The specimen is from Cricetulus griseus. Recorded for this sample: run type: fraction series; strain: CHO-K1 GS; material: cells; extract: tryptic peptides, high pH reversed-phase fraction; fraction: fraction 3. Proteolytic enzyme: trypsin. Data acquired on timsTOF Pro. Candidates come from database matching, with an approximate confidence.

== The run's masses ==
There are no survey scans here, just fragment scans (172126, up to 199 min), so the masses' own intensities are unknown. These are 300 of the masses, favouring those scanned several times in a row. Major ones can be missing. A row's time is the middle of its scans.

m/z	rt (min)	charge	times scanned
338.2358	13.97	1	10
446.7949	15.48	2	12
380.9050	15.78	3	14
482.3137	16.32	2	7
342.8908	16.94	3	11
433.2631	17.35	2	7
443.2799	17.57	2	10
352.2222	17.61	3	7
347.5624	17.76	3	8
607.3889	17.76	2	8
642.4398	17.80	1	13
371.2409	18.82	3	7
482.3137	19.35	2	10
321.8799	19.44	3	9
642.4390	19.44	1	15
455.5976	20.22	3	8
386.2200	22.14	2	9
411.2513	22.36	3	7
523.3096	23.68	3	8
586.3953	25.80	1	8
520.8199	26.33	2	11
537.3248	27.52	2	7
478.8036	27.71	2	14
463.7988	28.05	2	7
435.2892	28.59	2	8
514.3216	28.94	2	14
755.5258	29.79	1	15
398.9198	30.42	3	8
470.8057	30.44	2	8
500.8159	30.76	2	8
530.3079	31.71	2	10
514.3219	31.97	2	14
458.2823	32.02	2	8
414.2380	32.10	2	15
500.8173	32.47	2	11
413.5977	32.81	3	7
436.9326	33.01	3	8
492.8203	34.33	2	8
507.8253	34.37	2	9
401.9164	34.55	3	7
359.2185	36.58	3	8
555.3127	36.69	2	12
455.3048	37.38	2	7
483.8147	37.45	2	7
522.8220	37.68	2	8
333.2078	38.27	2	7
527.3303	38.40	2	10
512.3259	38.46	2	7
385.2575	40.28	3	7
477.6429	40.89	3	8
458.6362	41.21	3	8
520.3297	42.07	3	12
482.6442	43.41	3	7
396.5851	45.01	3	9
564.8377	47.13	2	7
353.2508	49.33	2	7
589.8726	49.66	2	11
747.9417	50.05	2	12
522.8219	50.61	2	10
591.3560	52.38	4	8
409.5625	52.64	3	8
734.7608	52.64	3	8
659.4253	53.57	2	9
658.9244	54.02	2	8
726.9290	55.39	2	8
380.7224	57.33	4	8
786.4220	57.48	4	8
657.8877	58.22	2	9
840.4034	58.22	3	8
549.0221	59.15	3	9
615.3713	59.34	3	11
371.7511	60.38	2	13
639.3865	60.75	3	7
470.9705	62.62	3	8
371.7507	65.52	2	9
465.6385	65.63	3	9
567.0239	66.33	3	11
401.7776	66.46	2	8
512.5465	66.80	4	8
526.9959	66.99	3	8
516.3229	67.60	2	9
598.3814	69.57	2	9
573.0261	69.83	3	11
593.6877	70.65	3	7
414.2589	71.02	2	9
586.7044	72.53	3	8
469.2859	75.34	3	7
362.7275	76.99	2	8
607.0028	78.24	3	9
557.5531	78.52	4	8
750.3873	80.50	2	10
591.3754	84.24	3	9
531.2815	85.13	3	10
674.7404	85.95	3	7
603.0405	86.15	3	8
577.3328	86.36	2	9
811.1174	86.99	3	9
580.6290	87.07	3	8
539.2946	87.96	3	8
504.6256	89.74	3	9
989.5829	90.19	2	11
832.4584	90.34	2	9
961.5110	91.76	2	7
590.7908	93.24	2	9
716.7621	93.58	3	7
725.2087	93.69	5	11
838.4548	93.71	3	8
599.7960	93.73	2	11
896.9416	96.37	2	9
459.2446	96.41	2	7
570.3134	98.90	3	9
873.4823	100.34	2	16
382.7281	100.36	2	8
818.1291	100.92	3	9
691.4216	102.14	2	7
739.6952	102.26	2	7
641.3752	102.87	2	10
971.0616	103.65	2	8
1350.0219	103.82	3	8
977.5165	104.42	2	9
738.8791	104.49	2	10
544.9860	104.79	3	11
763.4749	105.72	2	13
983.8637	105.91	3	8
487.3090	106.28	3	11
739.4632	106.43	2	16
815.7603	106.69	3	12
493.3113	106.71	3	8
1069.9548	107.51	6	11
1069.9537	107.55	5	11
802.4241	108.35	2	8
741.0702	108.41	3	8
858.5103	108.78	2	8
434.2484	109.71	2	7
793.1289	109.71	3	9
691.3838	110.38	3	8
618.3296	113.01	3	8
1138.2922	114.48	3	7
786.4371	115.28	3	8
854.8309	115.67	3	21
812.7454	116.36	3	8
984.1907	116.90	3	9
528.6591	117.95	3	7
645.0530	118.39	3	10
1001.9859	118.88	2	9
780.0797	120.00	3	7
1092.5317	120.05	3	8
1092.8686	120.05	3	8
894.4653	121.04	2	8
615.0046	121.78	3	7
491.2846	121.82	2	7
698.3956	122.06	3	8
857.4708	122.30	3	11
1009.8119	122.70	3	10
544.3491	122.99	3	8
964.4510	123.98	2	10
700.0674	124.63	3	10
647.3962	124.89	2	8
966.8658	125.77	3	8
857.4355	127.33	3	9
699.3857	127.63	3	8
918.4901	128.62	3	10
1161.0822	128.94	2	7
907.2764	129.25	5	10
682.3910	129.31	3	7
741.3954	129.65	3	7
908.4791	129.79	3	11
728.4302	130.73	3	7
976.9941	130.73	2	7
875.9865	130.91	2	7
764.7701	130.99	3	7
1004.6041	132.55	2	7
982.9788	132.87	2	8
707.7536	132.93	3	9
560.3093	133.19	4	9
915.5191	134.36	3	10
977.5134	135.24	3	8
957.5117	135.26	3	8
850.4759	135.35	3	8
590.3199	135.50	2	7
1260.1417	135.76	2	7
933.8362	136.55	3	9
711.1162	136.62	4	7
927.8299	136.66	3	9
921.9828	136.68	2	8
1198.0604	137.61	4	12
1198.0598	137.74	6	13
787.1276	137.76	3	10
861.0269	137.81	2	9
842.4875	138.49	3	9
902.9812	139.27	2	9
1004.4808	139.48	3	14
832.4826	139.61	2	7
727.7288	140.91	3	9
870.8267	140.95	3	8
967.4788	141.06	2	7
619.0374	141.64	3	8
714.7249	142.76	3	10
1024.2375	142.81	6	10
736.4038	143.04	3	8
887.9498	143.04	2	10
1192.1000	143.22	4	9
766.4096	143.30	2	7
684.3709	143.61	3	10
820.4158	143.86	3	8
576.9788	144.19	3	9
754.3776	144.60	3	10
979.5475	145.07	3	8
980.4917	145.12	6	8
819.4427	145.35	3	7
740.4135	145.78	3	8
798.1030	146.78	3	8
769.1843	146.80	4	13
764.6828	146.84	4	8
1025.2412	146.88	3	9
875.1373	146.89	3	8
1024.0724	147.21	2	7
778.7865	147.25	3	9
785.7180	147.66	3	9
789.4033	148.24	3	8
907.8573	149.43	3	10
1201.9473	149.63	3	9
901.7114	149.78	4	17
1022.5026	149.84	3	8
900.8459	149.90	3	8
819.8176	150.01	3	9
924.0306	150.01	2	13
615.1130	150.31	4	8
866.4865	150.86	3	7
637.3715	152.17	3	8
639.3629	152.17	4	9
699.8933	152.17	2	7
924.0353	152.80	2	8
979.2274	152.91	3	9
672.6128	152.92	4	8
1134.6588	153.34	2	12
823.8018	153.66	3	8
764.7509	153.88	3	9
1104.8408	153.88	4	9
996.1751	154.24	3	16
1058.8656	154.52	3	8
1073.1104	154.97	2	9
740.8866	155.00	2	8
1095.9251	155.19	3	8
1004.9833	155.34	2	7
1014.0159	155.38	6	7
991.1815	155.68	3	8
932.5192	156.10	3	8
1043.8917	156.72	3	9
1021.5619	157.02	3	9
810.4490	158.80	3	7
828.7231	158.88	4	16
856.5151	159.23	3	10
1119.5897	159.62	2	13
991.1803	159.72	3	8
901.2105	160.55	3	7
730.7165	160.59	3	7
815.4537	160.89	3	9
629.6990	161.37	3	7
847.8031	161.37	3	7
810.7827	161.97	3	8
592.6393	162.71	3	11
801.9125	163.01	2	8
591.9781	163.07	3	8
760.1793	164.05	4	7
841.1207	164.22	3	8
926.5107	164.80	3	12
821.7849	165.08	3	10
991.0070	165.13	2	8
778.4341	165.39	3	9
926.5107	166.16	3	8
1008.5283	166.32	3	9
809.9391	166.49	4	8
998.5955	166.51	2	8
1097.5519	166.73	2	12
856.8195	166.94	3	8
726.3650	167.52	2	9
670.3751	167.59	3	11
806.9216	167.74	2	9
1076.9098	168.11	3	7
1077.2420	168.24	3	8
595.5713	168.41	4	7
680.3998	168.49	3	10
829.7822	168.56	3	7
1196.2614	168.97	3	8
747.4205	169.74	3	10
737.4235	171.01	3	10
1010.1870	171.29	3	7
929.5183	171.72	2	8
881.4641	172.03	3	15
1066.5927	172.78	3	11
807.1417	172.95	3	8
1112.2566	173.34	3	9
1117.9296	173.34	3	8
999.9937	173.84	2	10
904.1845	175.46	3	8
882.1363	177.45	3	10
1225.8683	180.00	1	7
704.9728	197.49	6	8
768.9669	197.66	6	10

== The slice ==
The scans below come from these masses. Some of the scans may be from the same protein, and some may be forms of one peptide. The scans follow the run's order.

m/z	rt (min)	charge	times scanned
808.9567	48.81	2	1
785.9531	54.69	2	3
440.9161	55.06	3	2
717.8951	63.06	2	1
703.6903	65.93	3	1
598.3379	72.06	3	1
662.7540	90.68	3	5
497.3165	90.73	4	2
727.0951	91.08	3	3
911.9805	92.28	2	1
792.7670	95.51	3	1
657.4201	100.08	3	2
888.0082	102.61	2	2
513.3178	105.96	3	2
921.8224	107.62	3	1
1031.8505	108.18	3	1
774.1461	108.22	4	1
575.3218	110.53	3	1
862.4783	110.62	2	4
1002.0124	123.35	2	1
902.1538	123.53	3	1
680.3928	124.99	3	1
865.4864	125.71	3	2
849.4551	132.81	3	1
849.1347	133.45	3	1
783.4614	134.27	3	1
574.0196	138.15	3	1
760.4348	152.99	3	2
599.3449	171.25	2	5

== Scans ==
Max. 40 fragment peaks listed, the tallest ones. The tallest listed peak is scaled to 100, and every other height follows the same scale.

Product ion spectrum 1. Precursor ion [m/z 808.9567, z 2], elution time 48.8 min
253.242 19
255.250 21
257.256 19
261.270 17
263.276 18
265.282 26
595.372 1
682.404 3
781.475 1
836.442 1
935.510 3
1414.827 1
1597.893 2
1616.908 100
Explained peaks: y3 +GSK[TMTpro] = 595.372, y4 +S = 682.404, y5 +V = 781.475, b6 = 836.442, b7 +V = 935.510, precursor = 1616.908
Best match: [TMTpro]-SSGTQAVSGSK[TMTpro] - 0.90
Source protein: Methylosome protein WDR77 (Wdr77, A0A9J7JBS8)

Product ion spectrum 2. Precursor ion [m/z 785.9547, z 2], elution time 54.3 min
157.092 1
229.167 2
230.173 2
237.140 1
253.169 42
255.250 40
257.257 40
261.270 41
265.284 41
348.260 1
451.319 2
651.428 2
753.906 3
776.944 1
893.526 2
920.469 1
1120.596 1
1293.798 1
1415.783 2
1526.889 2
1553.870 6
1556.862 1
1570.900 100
Explained peaks: y1 +K[TMTpro] = 451.319, y3 +SI = 651.428, y6 +GAN = 893.526, b6 = 920.469, precursor-H2O++ = 776.944, precursor = 1570.900
Best match: [TMTpro]-FPEGANSIK[TMTpro] - 0.70; or something unlisted - 0.30
Source protein: S1 RNA-binding domain-containing protein 1 (Srbd1, A0A9J7GYE9), if the peptide is right

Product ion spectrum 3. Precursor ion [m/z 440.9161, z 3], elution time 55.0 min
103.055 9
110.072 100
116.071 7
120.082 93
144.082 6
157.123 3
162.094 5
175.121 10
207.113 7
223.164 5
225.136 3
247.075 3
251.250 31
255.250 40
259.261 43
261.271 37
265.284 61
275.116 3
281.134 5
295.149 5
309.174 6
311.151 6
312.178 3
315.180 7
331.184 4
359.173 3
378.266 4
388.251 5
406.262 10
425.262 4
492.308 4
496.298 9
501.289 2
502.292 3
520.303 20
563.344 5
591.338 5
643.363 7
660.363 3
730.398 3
Explained peaks: y1 +R = 175.121, y2 +H = 312.178, y3 +I = 425.262, y4 +A = 496.298, y5 +F = 643.363, y6 +S = 730.398, b1 +[TMTpro]-T = 406.262, b2 +N = 520.303, b3 +A = 591.338, y2-NH3 = 295.149, b2-H2O = 502.292, b4-H2O = 660.363, a1 = 378.266, a2 = 492.308, a3 = 563.344, imm H = 110.072, imm F = 120.082
Best match: [TMTpro]-TNASFAIHR - 0.99
Source protein: von Willebrand factor A domain-containing protein 5A (LOC100763569, A0A9J7FSJ4)

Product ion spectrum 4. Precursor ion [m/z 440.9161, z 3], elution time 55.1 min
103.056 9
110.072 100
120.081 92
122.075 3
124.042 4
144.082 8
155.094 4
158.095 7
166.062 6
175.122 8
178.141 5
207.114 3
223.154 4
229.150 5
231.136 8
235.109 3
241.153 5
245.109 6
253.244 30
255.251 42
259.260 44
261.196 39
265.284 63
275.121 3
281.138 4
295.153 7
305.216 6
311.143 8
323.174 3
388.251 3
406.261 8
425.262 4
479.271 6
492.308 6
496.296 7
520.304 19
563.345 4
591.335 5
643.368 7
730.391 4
The same precursor as scan 3 and at about the same time. The peaks in common include that scan's b1, b2, b3, y1, y3, y4, y5 and y6.
Explained peaks: y1 +R = 175.122, y3 +IH = 425.262, y4 +A = 496.296, y5 +F = 643.368, y6 +S = 730.391, b1 +[TMTpro]-T = 406.261, b2 +N = 520.304, b3 +A = 591.335, y1-NH3 = 158.095, y2-NH3 = 295.153, y4-NH3 = 479.271, a2 = 492.308, a3 = 563.345, internal SF-CO = 207.114, internal SF = 235.109, imm H = 110.072, imm F = 120.081, whole tag = 305.216
Best match: [TMTpro]-TNASFAIHR - 0.99
Source protein: von Willebrand factor A domain-containing protein 5A (LOC100763569, A0A9J7FSJ4)

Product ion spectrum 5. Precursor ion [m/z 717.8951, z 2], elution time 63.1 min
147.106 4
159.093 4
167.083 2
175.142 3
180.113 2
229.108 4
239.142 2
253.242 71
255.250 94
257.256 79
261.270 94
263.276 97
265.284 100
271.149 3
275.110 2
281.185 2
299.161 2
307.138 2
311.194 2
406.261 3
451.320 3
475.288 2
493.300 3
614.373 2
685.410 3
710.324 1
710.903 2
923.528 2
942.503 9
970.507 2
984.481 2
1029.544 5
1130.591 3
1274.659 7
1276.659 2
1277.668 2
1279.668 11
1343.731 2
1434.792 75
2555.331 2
Explained peaks: y1 +K[TMTpro] = 451.320, y2 +Y = 614.373, y3 +A = 685.410, y5 +PC[Carbamidomethyl] = 942.503, y6 +S = 1029.544, b1 +[TMTpro]-T = 406.261, b2 +S = 493.300, b6 = 984.481, b2-H2O = 475.288, precursor = 1434.792
Best match: [TMTpro]-TSPC[Carbamidomethyl]AYK[TMTpro] - 0.80; or something unlisted - 0.20
Source protein: von Willebrand factor A domain-containing protein 5A (LOC100763569, A0A9J7FSJ4), if the peptide is right

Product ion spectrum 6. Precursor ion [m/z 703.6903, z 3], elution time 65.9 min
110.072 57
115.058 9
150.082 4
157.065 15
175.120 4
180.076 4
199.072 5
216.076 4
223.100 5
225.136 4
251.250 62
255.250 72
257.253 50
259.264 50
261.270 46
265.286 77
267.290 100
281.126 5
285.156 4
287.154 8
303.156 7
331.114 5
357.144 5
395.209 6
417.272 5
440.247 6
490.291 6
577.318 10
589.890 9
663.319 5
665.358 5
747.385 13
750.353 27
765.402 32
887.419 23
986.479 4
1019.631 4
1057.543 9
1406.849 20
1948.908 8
Explained peaks: y1 +R = 175.120, y5 = 663.319, y6 +S = 750.353, y7 +H = 887.419, y8 +V = 986.479, b2 +[TMTpro]-NA = 490.291, b3 +S = 577.318, b5 +ST = 765.402, b5-H2O = 747.385, imm H = 110.072
Best match: [TMTpro]-NASSTLSSAVHSQC[Carbamidomethyl]VTR - 0.99
Source protein: Methylosome protein WDR77 (Wdr77, A0A9J7JBS8)

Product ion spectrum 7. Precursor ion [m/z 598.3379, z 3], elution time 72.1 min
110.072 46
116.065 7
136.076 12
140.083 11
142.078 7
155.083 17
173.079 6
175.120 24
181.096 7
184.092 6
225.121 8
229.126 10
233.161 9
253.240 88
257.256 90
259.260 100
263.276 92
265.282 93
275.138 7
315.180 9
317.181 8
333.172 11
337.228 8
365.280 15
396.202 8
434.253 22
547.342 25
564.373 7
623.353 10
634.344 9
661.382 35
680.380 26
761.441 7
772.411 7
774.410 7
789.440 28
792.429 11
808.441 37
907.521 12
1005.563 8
Explained peaks: y1 +R = 175.120, y5 = 623.353, y6 +G = 680.380, y7 +Q = 808.441, y8 +V = 907.521, b1 +[TMTpro]-E = 434.253, b2 +L = 547.342, b3 +N = 661.382, b4 +Q = 789.440, y3-NH3 = 396.202, b4-NH3 = 772.411, a4 = 761.441, imm H = 110.072
Best match: [TMTpro]-ELNQPVQGPLTHR - 0.99
Source protein: von Willebrand factor A domain-containing protein 5A (LOC100763569, A0A9J7FSJ4)

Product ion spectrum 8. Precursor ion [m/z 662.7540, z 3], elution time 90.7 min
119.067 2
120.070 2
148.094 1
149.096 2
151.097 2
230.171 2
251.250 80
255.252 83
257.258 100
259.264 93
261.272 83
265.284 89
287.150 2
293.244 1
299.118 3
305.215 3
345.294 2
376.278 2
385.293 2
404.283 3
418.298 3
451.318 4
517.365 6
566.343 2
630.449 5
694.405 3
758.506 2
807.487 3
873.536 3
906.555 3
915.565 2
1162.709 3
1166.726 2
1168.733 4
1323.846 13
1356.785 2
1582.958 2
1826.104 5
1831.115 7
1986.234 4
Explained peaks: y1 +K[TMTpro] = 451.318, y7 = 1356.785, y9 +LL = 1582.958, b1 +[TMTpro]-V = 404.283, b2 +L = 517.365, b3 +L = 630.449, precursor = 1986.234, whole tag = 305.215
Best match: [TMTpro]-VLLGETGK[TMTpro]EK[TMTpro] - 0.90
Source protein: Small ribosomal subunit protein uS17 (Rps11, G3I004)

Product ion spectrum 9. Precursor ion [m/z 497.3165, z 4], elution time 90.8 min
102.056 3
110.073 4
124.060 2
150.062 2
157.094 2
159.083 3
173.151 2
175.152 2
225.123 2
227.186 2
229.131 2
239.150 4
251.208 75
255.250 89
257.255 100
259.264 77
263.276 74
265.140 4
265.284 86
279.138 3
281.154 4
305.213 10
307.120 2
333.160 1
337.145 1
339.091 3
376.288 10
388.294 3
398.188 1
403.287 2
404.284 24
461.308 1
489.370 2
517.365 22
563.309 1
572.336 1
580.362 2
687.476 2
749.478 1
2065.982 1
Explained peaks: y2 +EK[TMTpro] = 580.362, b1 +[TMTpro]-V = 404.284, b2 +L = 517.365, b4 +LG = 687.476, a1 = 376.288, a2 = 489.370, imm E = 102.056, whole tag = 305.213
Best match: [TMTpro]-VLLGETGK[TMTpro]EK[TMTpro] - 0.90
Source protein: Small ribosomal subunit protein uS17 (Rps11, G3I004)

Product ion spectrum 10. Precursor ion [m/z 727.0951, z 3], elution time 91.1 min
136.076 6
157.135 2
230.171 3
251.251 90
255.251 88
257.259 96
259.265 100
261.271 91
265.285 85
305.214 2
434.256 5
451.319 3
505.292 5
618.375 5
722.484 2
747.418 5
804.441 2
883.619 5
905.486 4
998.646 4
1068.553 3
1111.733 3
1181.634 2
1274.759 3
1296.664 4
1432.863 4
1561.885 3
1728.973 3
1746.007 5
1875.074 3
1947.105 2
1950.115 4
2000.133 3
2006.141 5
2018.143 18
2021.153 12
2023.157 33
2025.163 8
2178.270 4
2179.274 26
Explained peaks: y1 +K[TMTpro] = 451.319, y2 +K[TMTpro] = 883.619, y3 +D = 998.646, y4 +I = 1111.733, y7 +GTY = 1432.863, b1 +[TMTpro]-E = 434.256, b2 +A = 505.292, b3 +I = 618.375, b4 +E = 747.418, b5 +G = 804.441, b6 +T = 905.486, b7 +Y = 1068.553, b8 +I = 1181.634, b9 +D = 1296.664, b10 +K[TMTpro] = 1728.973, precursor = 2179.274, imm Y = 136.076, whole tag = 305.214
Best match: [TMTpro]-EAIEGTYIDK[TMTpro]K[TMTpro] - 0.90
Source protein: Small ribosomal subunit protein uS17 (Rps11, G3I004)

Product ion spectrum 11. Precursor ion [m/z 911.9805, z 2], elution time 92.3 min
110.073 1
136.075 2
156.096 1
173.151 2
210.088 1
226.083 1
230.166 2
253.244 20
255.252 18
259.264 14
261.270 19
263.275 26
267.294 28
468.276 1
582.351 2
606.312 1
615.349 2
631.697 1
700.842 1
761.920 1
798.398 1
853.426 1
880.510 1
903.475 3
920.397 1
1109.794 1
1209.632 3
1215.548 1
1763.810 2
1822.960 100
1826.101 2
Explained peaks: y2 +MK[TMTpro] = 582.351, b1 +[TMTpro]-Y = 468.276, b2 +F = 615.349, precursor-NH3++ = 903.475, precursor = 1822.960, imm Y = 136.075
Best match: [TMTpro]-YFPGQESQMK[TMTpro] - 0.90
Source protein: Transmembrane and ubiquitin-like domain containing 2 (Tmub2, A0A8C2MTM4)

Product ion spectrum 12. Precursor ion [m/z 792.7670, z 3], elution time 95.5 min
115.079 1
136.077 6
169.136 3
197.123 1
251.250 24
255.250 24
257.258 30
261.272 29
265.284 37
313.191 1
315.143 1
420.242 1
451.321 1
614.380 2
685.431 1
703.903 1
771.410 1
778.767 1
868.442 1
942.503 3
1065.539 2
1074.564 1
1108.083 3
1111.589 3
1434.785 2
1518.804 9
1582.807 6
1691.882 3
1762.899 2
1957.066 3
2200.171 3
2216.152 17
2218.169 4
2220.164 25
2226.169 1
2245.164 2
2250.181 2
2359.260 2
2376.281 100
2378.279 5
Explained peaks: y1 +K[TMTpro] = 451.321, y2 +Y = 614.380, y3 +A = 685.431, y5 +PC[Carbamidomethyl] = 942.503, y14 = 1957.066, b1 +[TMTpro]-D = 420.242, b10 = 1434.785, b12 +PC[Carbamidomethyl] = 1691.882, b13 +A = 1762.899, precursor = 2376.281, imm Y = 136.077
Best match: [TMTpro]-DIPRPVTYTSPC[Carbamidomethyl]AYK[TMTpro] - 0.90
Source protein: von Willebrand factor A domain-containing protein 5A (LOC100763569, A0A9J7FSJ4)

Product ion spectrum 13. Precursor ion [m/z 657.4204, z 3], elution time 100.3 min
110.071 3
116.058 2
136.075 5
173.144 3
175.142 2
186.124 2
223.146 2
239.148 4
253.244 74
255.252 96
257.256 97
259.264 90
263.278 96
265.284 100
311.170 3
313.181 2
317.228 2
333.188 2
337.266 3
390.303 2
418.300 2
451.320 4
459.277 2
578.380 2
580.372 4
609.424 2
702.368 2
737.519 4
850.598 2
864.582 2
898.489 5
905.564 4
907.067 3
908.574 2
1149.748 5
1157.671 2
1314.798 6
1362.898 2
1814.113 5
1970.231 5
Explained peaks: y1 +K[TMTpro] = 451.320, y2 +E = 580.372, b1 +[TMTpro]-K[TMTpro] = 737.519, b2 +I = 850.598, b5 +VAE = 1149.748
Best match: [TMTpro]-K[TMTpro]IVAELQEK[TMTpro] - 0.90
Source protein: von Willebrand factor A domain-containing protein 5A (LOC100763569, A0A9J7FSJ4)

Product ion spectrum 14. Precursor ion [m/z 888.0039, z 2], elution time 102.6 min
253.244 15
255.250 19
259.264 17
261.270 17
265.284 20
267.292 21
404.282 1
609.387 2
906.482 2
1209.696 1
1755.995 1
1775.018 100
Explained peaks: y3 +TGK[TMTpro] = 609.387, b1 +[TMTpro]-V = 404.282, b7 = 906.482, y9-H2O = 1209.696, precursor = 1775.018
Best match: [TMTpro]-VSGGTAEFITGK[TMTpro] - 0.90
Source protein: von Willebrand factor A domain-containing protein 5A (LOC100763569, A0A9J7FSJ4)

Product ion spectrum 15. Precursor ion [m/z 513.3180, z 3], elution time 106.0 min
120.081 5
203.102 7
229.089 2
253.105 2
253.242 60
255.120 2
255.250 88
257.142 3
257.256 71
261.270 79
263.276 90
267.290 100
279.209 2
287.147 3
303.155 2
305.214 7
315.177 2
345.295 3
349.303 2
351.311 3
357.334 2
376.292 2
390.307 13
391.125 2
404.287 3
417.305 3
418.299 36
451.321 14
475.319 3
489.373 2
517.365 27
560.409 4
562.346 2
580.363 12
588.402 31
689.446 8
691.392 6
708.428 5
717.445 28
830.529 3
Against scan 13, this peptide measures about 432.31 Da lighter. Recurring here: that scan's y1 and y2. Shifted by that mass: that scan's b2 to 418.299 (b1 here), b5 to 717.445 (b4 here).
Explained peaks: y1 +K[TMTpro] = 451.321, y2 +E = 580.363, y3 +Q = 708.428, b1 +[TMTpro]-I = 418.299, b2 +V = 517.365, b3 +A = 588.402, b4 +E = 717.445, b5 +L = 830.529, y2-H2O = 562.346, y3-NH3 = 691.392, a1 = 390.307, a2 = 489.373, a3 = 560.409, whole tag = 305.214
Best match: [TMTpro]-IVAELQEK[TMTpro] - 0.98
Source protein: von Willebrand factor A domain-containing protein 5A (LOC100763569, A0A9J7FSJ4)

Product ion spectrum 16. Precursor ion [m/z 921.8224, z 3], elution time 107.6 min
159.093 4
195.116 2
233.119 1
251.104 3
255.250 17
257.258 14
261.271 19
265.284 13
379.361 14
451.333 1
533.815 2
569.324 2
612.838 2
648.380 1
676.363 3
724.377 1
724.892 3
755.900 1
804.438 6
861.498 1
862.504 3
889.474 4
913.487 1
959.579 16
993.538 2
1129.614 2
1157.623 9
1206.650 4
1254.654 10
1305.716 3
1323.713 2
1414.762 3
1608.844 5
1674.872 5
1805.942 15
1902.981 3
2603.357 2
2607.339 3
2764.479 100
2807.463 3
Explained peaks: y17++ = 889.474, b11 = 1254.654
Best match: [TMTpro]-SPNSAPAGGPNPVGEVDMRLAGPLR - 0.60; or something unlisted - 0.40
Source protein: Glucose-6-phosphate 1-dehydrogenase (H671_xg20764, A0A061HUL7), if the peptide is right

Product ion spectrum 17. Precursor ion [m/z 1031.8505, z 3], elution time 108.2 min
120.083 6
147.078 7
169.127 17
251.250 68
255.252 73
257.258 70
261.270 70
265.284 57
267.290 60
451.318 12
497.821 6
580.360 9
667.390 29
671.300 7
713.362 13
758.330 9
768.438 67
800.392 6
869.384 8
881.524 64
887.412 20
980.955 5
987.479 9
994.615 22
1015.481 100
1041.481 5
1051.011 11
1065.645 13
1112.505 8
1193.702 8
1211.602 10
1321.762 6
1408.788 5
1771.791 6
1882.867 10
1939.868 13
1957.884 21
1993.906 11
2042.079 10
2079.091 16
Explained peaks: y1 +K[TMTpro] = 451.318, y2 +E = 580.360, y3 +S = 667.390, y4 +T = 768.438, y5 +L = 881.524, y6 +L = 994.615, y7 +A = 1065.645, y9 +GA = 1193.702, y10 +Q = 1321.762, y11 +S = 1408.788, y18 = 2079.091, b3 +[TMTpro]-TFC[Carbamidomethyl] = 713.362, b4 +S = 800.392, b6 +SQ = 1015.481, b8 +PV = 1211.602, b16 = 1957.884, b15-H2O = 1882.867, b16-H2O = 1939.868, imm F = 120.083
Best match: [TMTpro]-TFC[Carbamidomethyl]SSQPVDSSGQSQGAALLTSEK[TMTpro] - 0.90
Source protein: S1 RNA-binding domain-containing protein 1 (Srbd1, A0A9J7GYE9)

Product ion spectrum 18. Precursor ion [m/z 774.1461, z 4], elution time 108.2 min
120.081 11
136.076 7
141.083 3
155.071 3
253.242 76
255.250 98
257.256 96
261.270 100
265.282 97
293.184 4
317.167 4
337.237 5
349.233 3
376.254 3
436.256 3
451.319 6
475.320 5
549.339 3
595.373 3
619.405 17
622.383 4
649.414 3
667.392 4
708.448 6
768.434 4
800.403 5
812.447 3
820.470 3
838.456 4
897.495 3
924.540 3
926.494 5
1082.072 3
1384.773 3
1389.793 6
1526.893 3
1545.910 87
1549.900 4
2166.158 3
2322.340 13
The same neutral mass as scan 17, in a different charge state and at about the same time. Recurring here: that scan's b4, y1, y3 and y4.
Explained peaks: y1 +K[TMTpro] = 451.319, y3 +SE = 667.392, y4 +T = 768.434, b4 = 800.403, imm F = 120.081
Best match: [TMTpro]-TFC[Carbamidomethyl]SSQPVDSSGQSQGAALLTSEK[TMTpro] - 0.60; or something unlisted - 0.40
Source protein: S1 RNA-binding domain-containing protein 1 (Srbd1, A0A9J7GYE9), if the peptide is right

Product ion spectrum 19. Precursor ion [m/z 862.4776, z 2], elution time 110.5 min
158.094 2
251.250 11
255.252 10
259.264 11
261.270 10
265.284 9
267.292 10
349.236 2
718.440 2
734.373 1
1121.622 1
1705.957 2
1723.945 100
Explained peaks: y8 = 734.373, y1-NH3 = 158.094, precursor = 1723.945
Best match: [TMTpro]-SDGSLLLGASSLSGR - 0.60; or something unlisted - 0.40
Source protein: Methylosome protein WDR77 (Wdr77, A0A9J7JBS8), if the peptide is right

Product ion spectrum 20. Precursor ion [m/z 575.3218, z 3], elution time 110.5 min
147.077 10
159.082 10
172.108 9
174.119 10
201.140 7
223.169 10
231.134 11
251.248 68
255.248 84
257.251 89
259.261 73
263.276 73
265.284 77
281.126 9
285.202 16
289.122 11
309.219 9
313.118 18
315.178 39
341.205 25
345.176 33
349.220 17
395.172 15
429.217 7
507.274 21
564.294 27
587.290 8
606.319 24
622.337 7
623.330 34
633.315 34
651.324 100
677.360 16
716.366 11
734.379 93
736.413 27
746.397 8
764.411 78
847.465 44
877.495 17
Explained peaks: y6 = 606.319, y7 +A = 677.360, y8 +G = 734.379, y9 +L = 847.465, b2 +[TMTpro]-SD = 507.274, b3 +G = 564.294, b4 +S = 651.324, b5 +L = 764.411, b6 +L = 877.495, y8-H2O = 716.366, b4-H2O = 633.315, b5-H2O = 746.397, a4 = 623.330, a5 = 736.413, internal SLSG = 345.176
Best match: [TMTpro]-SDGSLLLGASSLSGR - 0.99
Source protein: Methylosome protein WDR77 (Wdr77, A0A9J7JBS8)

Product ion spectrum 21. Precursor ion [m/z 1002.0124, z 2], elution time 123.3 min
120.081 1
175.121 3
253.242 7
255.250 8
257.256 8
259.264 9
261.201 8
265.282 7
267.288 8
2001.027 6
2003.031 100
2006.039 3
Explained peaks: y1 +R = 175.121, precursor = 2003.031, imm F = 120.081
Best match: [TMTpro]-FQSMESGANNVVFIR - 0.60; or something unlisted - 0.40
Source protein: THUMP domain-containing protein 1 (H671_3g9171, A0A061IDD6), if the peptide is right

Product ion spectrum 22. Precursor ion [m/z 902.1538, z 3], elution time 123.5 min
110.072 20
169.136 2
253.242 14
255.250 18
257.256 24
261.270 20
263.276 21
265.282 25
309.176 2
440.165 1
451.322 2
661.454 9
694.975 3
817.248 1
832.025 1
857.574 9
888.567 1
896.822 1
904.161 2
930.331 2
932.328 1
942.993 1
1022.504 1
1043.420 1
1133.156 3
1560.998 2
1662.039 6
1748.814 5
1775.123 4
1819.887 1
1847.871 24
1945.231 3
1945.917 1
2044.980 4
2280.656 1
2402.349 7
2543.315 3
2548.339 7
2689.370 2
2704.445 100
Explained peaks: y1 +K[TMTpro] = 451.322, y3 +PL = 661.454, y5 +PV = 857.574, y7++ +K[TMTpro]V = 694.975, y9 +GD = 1560.998, y10 +T = 1662.039, y11 +I = 1775.123, y13 +GL = 1945.231, y15++ +C[Carbamidomethyl]C[Carbamidomethyl] = 1133.156, y16 +H = 2402.349, b3 +[Acetyl]-MEH = 440.165, b6 +C[Carbamidomethyl]C[Carbamidomethyl]G = 817.248, b7 +L = 930.331, b8 +I = 1043.420, b12 = 1748.814, b13 +V = 1847.871, b15++ +PV = 1022.504, a13 = 1819.887, precursor = 2704.445, imm H = 110.072
Best match: [Acetyl]-MEHC[Carbamidomethyl]C[Carbamidomethyl]GLITGDK[TMTpro]VPVPLK[TMTpro] - 0.99
Source protein: von Willebrand factor A domain-containing protein 5A (LOC100763569, A0A9J7FSJ4)

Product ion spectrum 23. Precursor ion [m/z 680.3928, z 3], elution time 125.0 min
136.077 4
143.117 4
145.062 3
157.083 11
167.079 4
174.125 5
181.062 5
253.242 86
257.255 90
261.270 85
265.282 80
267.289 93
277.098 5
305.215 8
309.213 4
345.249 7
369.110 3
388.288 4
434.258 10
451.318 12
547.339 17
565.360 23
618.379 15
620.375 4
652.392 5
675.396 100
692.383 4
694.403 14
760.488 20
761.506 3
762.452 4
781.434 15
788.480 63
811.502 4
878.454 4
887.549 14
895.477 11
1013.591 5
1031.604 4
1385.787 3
Explained peaks: y1 +K[TMTpro] = 451.318, y2 +N = 565.360, y3 +E = 694.403, y4 +S = 781.434, y5 +N = 895.477, b1 +[TMTpro]-E = 434.258, b2 +L = 547.339, b3 +A = 618.379, b4 +G = 675.396, b5 +I = 788.480, b6 +V = 887.549, b8 +GS = 1031.604, y5-NH3 = 878.454, b8-H2O = 1013.591, a5 = 760.488, whole tag = 305.215
Best match: [TMTpro]-ELAGIVGSLNSENK[TMTpro] - 0.99
Source protein: THUMP domain-containing protein 1 (H671_3g9171, A0A061IDD6)

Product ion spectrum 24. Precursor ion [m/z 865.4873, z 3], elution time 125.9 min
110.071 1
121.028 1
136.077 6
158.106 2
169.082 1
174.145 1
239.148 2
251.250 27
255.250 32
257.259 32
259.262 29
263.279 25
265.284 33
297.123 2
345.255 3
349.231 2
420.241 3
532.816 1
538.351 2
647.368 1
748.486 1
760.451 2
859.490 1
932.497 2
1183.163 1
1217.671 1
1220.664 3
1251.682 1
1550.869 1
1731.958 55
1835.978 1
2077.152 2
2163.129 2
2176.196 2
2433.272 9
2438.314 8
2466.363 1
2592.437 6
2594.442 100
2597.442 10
Explained peaks: y2 +SK[TMTpro] = 538.351, y4 +PL = 748.486, y6++ +C[Carbamidomethyl]R = 532.816, b1 +[TMTpro]-D = 420.241, b3 +VQ = 647.368, b4 +I = 760.451, b6 +GD = 932.497, precursor-H2O+++ = 859.490, precursor = 2594.442
Best match: [TMTpro]-DVQIGDIVTVGEC[Carbamidomethyl]RPLSK[TMTpro] - 0.90
Source protein: Small ribosomal subunit protein uS17 (Rps11, G3I004)

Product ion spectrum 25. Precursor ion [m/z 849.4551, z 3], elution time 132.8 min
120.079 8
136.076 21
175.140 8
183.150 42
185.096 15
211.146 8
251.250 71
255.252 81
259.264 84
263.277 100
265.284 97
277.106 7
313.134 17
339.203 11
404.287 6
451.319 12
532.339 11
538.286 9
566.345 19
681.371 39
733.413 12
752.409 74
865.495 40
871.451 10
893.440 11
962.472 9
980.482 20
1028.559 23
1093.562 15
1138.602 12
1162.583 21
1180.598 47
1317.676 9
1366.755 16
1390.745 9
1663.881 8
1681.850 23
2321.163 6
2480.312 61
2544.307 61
Explained peaks: y1 +K[TMTpro] = 451.319, y2 +D = 566.345, y3 +D = 681.371, y4 +A = 752.409, y5 +L = 865.495, y6 +Y = 1028.559, y9 +PIQ = 1366.755, b1 +[TMTpro]-V = 404.287, b2 +Q = 532.339, b4 +SN = 733.413, b5 +C[Carbamidomethyl] = 893.440, b6 +S = 980.482, b7 +L = 1093.562, b8 +S = 1180.598, b10 +PI = 1390.745, b12 +QY = 1681.850, y7-H2O = 1138.602, b6-H2O = 962.472, b8-H2O = 1162.583, internal PIQ = 339.203, imm Y = 136.076
Best match: [TMTpro]-VQSNC[Carbamidomethyl]SLSPIQYLADDK[TMTpro] - 0.99
Source protein: von Willebrand factor A domain-containing protein 5A (LOC100763569, A0A9J7FSJ4)

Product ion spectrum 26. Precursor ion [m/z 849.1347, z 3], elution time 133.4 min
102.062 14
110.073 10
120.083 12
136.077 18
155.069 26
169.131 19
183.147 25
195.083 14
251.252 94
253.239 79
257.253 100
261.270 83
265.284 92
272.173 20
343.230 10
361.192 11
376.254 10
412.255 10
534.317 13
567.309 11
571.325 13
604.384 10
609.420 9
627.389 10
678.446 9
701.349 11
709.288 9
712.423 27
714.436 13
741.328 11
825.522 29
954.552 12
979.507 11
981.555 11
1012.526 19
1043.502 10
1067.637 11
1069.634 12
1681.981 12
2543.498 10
Explained peaks: y2 +PR = 272.173, y6 = 701.349, y9 +PVD = 1012.526, b1 +[TMTpro]-A = 376.254, b5 = 712.423, b6 +L = 825.522, b8 +LE = 1067.637
Best match: [TMTpro]-AAPPALLEPLQQPVDVSQDPR - 0.90
Source protein: Mediator of RNA polymerase II transcription subunit 25 (Med25, A0A9J7G4X6)

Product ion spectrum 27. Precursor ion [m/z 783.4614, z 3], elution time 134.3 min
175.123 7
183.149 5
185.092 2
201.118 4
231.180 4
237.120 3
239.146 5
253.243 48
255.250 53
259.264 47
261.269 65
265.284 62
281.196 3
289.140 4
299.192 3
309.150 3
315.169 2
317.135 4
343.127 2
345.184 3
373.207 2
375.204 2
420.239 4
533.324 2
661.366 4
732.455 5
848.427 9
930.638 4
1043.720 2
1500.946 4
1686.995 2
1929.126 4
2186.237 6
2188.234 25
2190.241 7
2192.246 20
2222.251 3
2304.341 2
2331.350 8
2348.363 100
Explained peaks: y5 = 930.638, y6 +I = 1043.720, y11 = 1500.946, y13 +AD = 1686.995, y15 +LE = 1929.126, b1 +[TMTpro]-D = 420.239, b2 +L = 533.324, b5 +EAD = 848.427, precursor = 2348.363
Best match: [TMTpro]-DLEADLGGTEILK[TMTpro]PLR - 0.90
Source protein: von Willebrand factor A domain-containing protein 5A (LOC100763569, A0A9J7FSJ4)

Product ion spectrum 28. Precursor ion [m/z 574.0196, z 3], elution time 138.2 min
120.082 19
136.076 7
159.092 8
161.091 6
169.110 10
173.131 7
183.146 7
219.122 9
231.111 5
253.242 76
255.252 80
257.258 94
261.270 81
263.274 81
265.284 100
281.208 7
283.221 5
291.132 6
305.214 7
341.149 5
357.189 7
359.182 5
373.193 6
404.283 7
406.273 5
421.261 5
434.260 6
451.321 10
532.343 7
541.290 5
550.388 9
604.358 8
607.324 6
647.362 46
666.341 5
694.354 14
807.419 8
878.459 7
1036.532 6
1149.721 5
Explained peaks: y1 +K[TMTpro] = 451.321, y2 +V = 550.388, b1 +[TMTpro]-V = 404.283, b2 +Q = 532.343, b3 +D = 647.362, whole tag = 305.214
Best match: [TMTpro]-VQDPLAELVK[TMTpro] - 0.90
Source protein: S1 RNA-binding domain-containing protein 1 (Srbd1, A0A9J7GYE9)

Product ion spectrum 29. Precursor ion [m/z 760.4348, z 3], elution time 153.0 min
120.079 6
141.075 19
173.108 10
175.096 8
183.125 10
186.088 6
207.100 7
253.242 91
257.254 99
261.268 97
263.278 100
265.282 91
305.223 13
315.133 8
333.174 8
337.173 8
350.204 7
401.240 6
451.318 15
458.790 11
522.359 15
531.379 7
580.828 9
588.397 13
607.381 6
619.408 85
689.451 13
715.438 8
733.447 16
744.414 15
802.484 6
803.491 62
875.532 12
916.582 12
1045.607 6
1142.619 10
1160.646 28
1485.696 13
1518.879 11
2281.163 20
Explained peaks: y1 +K[TMTpro] = 451.318, y2 +A = 522.359, y3 +P = 619.408, y4 +N = 733.447, y6 +AA = 875.532, b2 +[TMTpro]-IL = 531.379, b3 +G = 588.397, b4 +T = 689.451, b5 +N = 803.491, b6 +L = 916.582, b7 +E = 1045.607, b8 +D = 1160.646, y4-H2O = 715.438, b8-H2O = 1142.619
Best match: [TMTpro]-ILGTNLEDIMAANPAK[TMTpro] - 0.99
Source protein: von Willebrand factor A domain-containing protein 5A (LOC100763569, A0A9J7FSJ4)

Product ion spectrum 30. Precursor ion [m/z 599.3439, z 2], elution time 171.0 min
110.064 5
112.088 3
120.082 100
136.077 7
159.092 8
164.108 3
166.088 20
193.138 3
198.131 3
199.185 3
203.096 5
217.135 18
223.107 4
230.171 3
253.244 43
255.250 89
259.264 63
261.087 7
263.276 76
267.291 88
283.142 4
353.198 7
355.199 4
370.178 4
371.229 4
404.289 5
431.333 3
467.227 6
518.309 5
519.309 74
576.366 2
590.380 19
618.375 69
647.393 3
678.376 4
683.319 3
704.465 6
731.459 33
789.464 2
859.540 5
Explained peaks: y1 +F = 166.088, y2 +G = 223.107, y3 +F = 370.178, y4 +P = 467.227, b1 +[TMTpro]-V = 404.289, b2 +D = 519.309, b3 +V = 618.375, b4 +I = 731.459, a3 = 590.380, imm F = 120.082
Best match: [TMTpro]-VDVIPFGF - 0.99
Source protein: von Willebrand factor A domain-containing protein 5A (LOC100763569, A0A9J7FSJ4)

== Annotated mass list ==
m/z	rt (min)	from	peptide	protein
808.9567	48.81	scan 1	[TMTpro]-SSGTQAVSGSK[TMTpro]	Wdr77
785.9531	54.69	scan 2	[TMTpro]-FPEGANSIK[TMTpro] (uncertain)	Srbd1, if the peptide is right
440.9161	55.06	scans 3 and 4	[TMTpro]-TNASFAIHR	von Willebrand factor A domain-containing protein 5A (A0A9J7FSJ4)
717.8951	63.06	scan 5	[TMTpro]-TSPC[Carbamidomethyl]AYK[TMTpro] (uncertain)	von Willebrand factor A domain-containing protein 5A (A0A9J7FSJ4), if the peptide is right
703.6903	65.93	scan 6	[TMTpro]-NASSTLSSAVHSQC[Carbamidomethyl]VTR	Wdr77
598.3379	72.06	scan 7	[TMTpro]-ELNQPVQGPLTHR	von Willebrand factor A domain-containing protein 5A (A0A9J7FSJ4)
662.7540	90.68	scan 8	[TMTpro]-VLLGETGK[TMTpro]EK[TMTpro]	Rps11
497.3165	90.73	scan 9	[TMTpro]-VLLGETGK[TMTpro]EK[TMTpro]	Rps11
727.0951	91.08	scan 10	[TMTpro]-EAIEGTYIDK[TMTpro]K[TMTpro]	Rps11
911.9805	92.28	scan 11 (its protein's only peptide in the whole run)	[TMTpro]-YFPGQESQMK[TMTpro]	Tmub2 (rests on one peptide)
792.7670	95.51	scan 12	[TMTpro]-DIPRPVTYTSPC[Carbamidomethyl]AYK[TMTpro]	von Willebrand factor A domain-containing protein 5A (A0A9J7FSJ4)
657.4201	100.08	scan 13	[TMTpro]-K[TMTpro]IVAELQEK[TMTpro]	von Willebrand factor A domain-containing protein 5A (A0A9J7FSJ4)
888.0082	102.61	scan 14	[TMTpro]-VSGGTAEFITGK[TMTpro]	von Willebrand factor A domain-containing protein 5A (A0A9J7FSJ4)
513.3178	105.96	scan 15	[TMTpro]-IVAELQEK[TMTpro]	von Willebrand factor A domain-containing protein 5A (A0A9J7FSJ4)
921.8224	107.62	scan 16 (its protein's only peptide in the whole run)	[TMTpro]-SPNSAPAGGPNPVGEVDMRLAGPLR (uncertain)	Glucose-6-phosphate 1-dehydrogenase (A0A061HUL7), if the peptide is right (rests on one peptide)
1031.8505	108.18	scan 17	[TMTpro]-TFC[Carbamidomethyl]SSQPVDSSGQSQGAALLTSEK[TMTpro]	Srbd1
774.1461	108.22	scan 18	[TMTpro]-TFC[Carbamidomethyl]SSQPVDSSGQSQGAALLTSEK[TMTpro] (uncertain)	Srbd1, if the peptide is right
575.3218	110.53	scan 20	[TMTpro]-SDGSLLLGASSLSGR	Wdr77
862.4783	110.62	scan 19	[TMTpro]-SDGSLLLGASSLSGR (uncertain)	Wdr77, if the peptide is right
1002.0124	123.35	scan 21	[TMTpro]-FQSMESGANNVVFIR (uncertain)	THUMP domain-containing protein 1 (A0A061IDD6), if the peptide is right
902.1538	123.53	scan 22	[Acetyl]-MEHC[Carbamidomethyl]C[Carbamidomethyl]GLITGDK[TMTpro]VPVPLK[TMTpro]	von Willebrand factor A domain-containing protein 5A (A0A9J7FSJ4)
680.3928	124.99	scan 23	[TMTpro]-ELAGIVGSLNSENK[TMTpro]	THUMP domain-containing protein 1 (A0A061IDD6)
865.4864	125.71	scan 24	[TMTpro]-DVQIGDIVTVGEC[Carbamidomethyl]RPLSK[TMTpro]	Rps11
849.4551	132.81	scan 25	[TMTpro]-VQSNC[Carbamidomethyl]SLSPIQYLADDK[TMTpro]	von Willebrand factor A domain-containing protein 5A (A0A9J7FSJ4)
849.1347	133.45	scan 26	[TMTpro]-AAPPALLEPLQQPVDVSQDPR	Med25
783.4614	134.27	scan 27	[TMTpro]-DLEADLGGTEILK[TMTpro]PLR	von Willebrand factor A domain-containing protein 5A (A0A9J7FSJ4)
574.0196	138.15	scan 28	[TMTpro]-VQDPLAELVK[TMTpro]	Srbd1
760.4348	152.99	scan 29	[TMTpro]-ILGTNLEDIMAANPAK[TMTpro]	von Willebrand factor A domain-containing protein 5A (A0A9J7FSJ4)
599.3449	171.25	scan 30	[TMTpro]-VDVIPFGF	von Willebrand factor A domain-containing protein 5A (A0A9J7FSJ4)

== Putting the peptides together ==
- Scans 1, 6 and 20: 3 peptides of Methylosome protein WDR77 (Wdr77, A0A9J7JBS8). These scans cover residues 38-52, 135-145 and 244-260 of its 342 residues. Scan 19 may belong here too.
- Scans 3, 4, 7, 12, 13, 14, 15, 22, 25, 27, 29 and 30: 11 peptides of von Willebrand factor A domain-containing protein 5A (LOC100763569, A0A9J7FSJ4). These scans cover residues 13-30, 84-92, 207-223, 371-386, 448-459, 551-559, 606-633, 646-653 and 715-730 of its 798 residues. Scan 5 may belong here too.
- Scans 8, 9, 10 and 24: 3 peptides of Small ribosomal subunit protein uS17 (Rps11, G3I004). These scans cover residues 23-32, 49-59 and 119-136 of its 158 residues.
- Scans 17 and 28: 2 peptides of S1 RNA-binding domain-containing protein 1 (Srbd1, A0A9J7GYE9). These scans cover residues 658-667 and 776-799 of its 988 residues. Scans 2 and 18 may belong here too.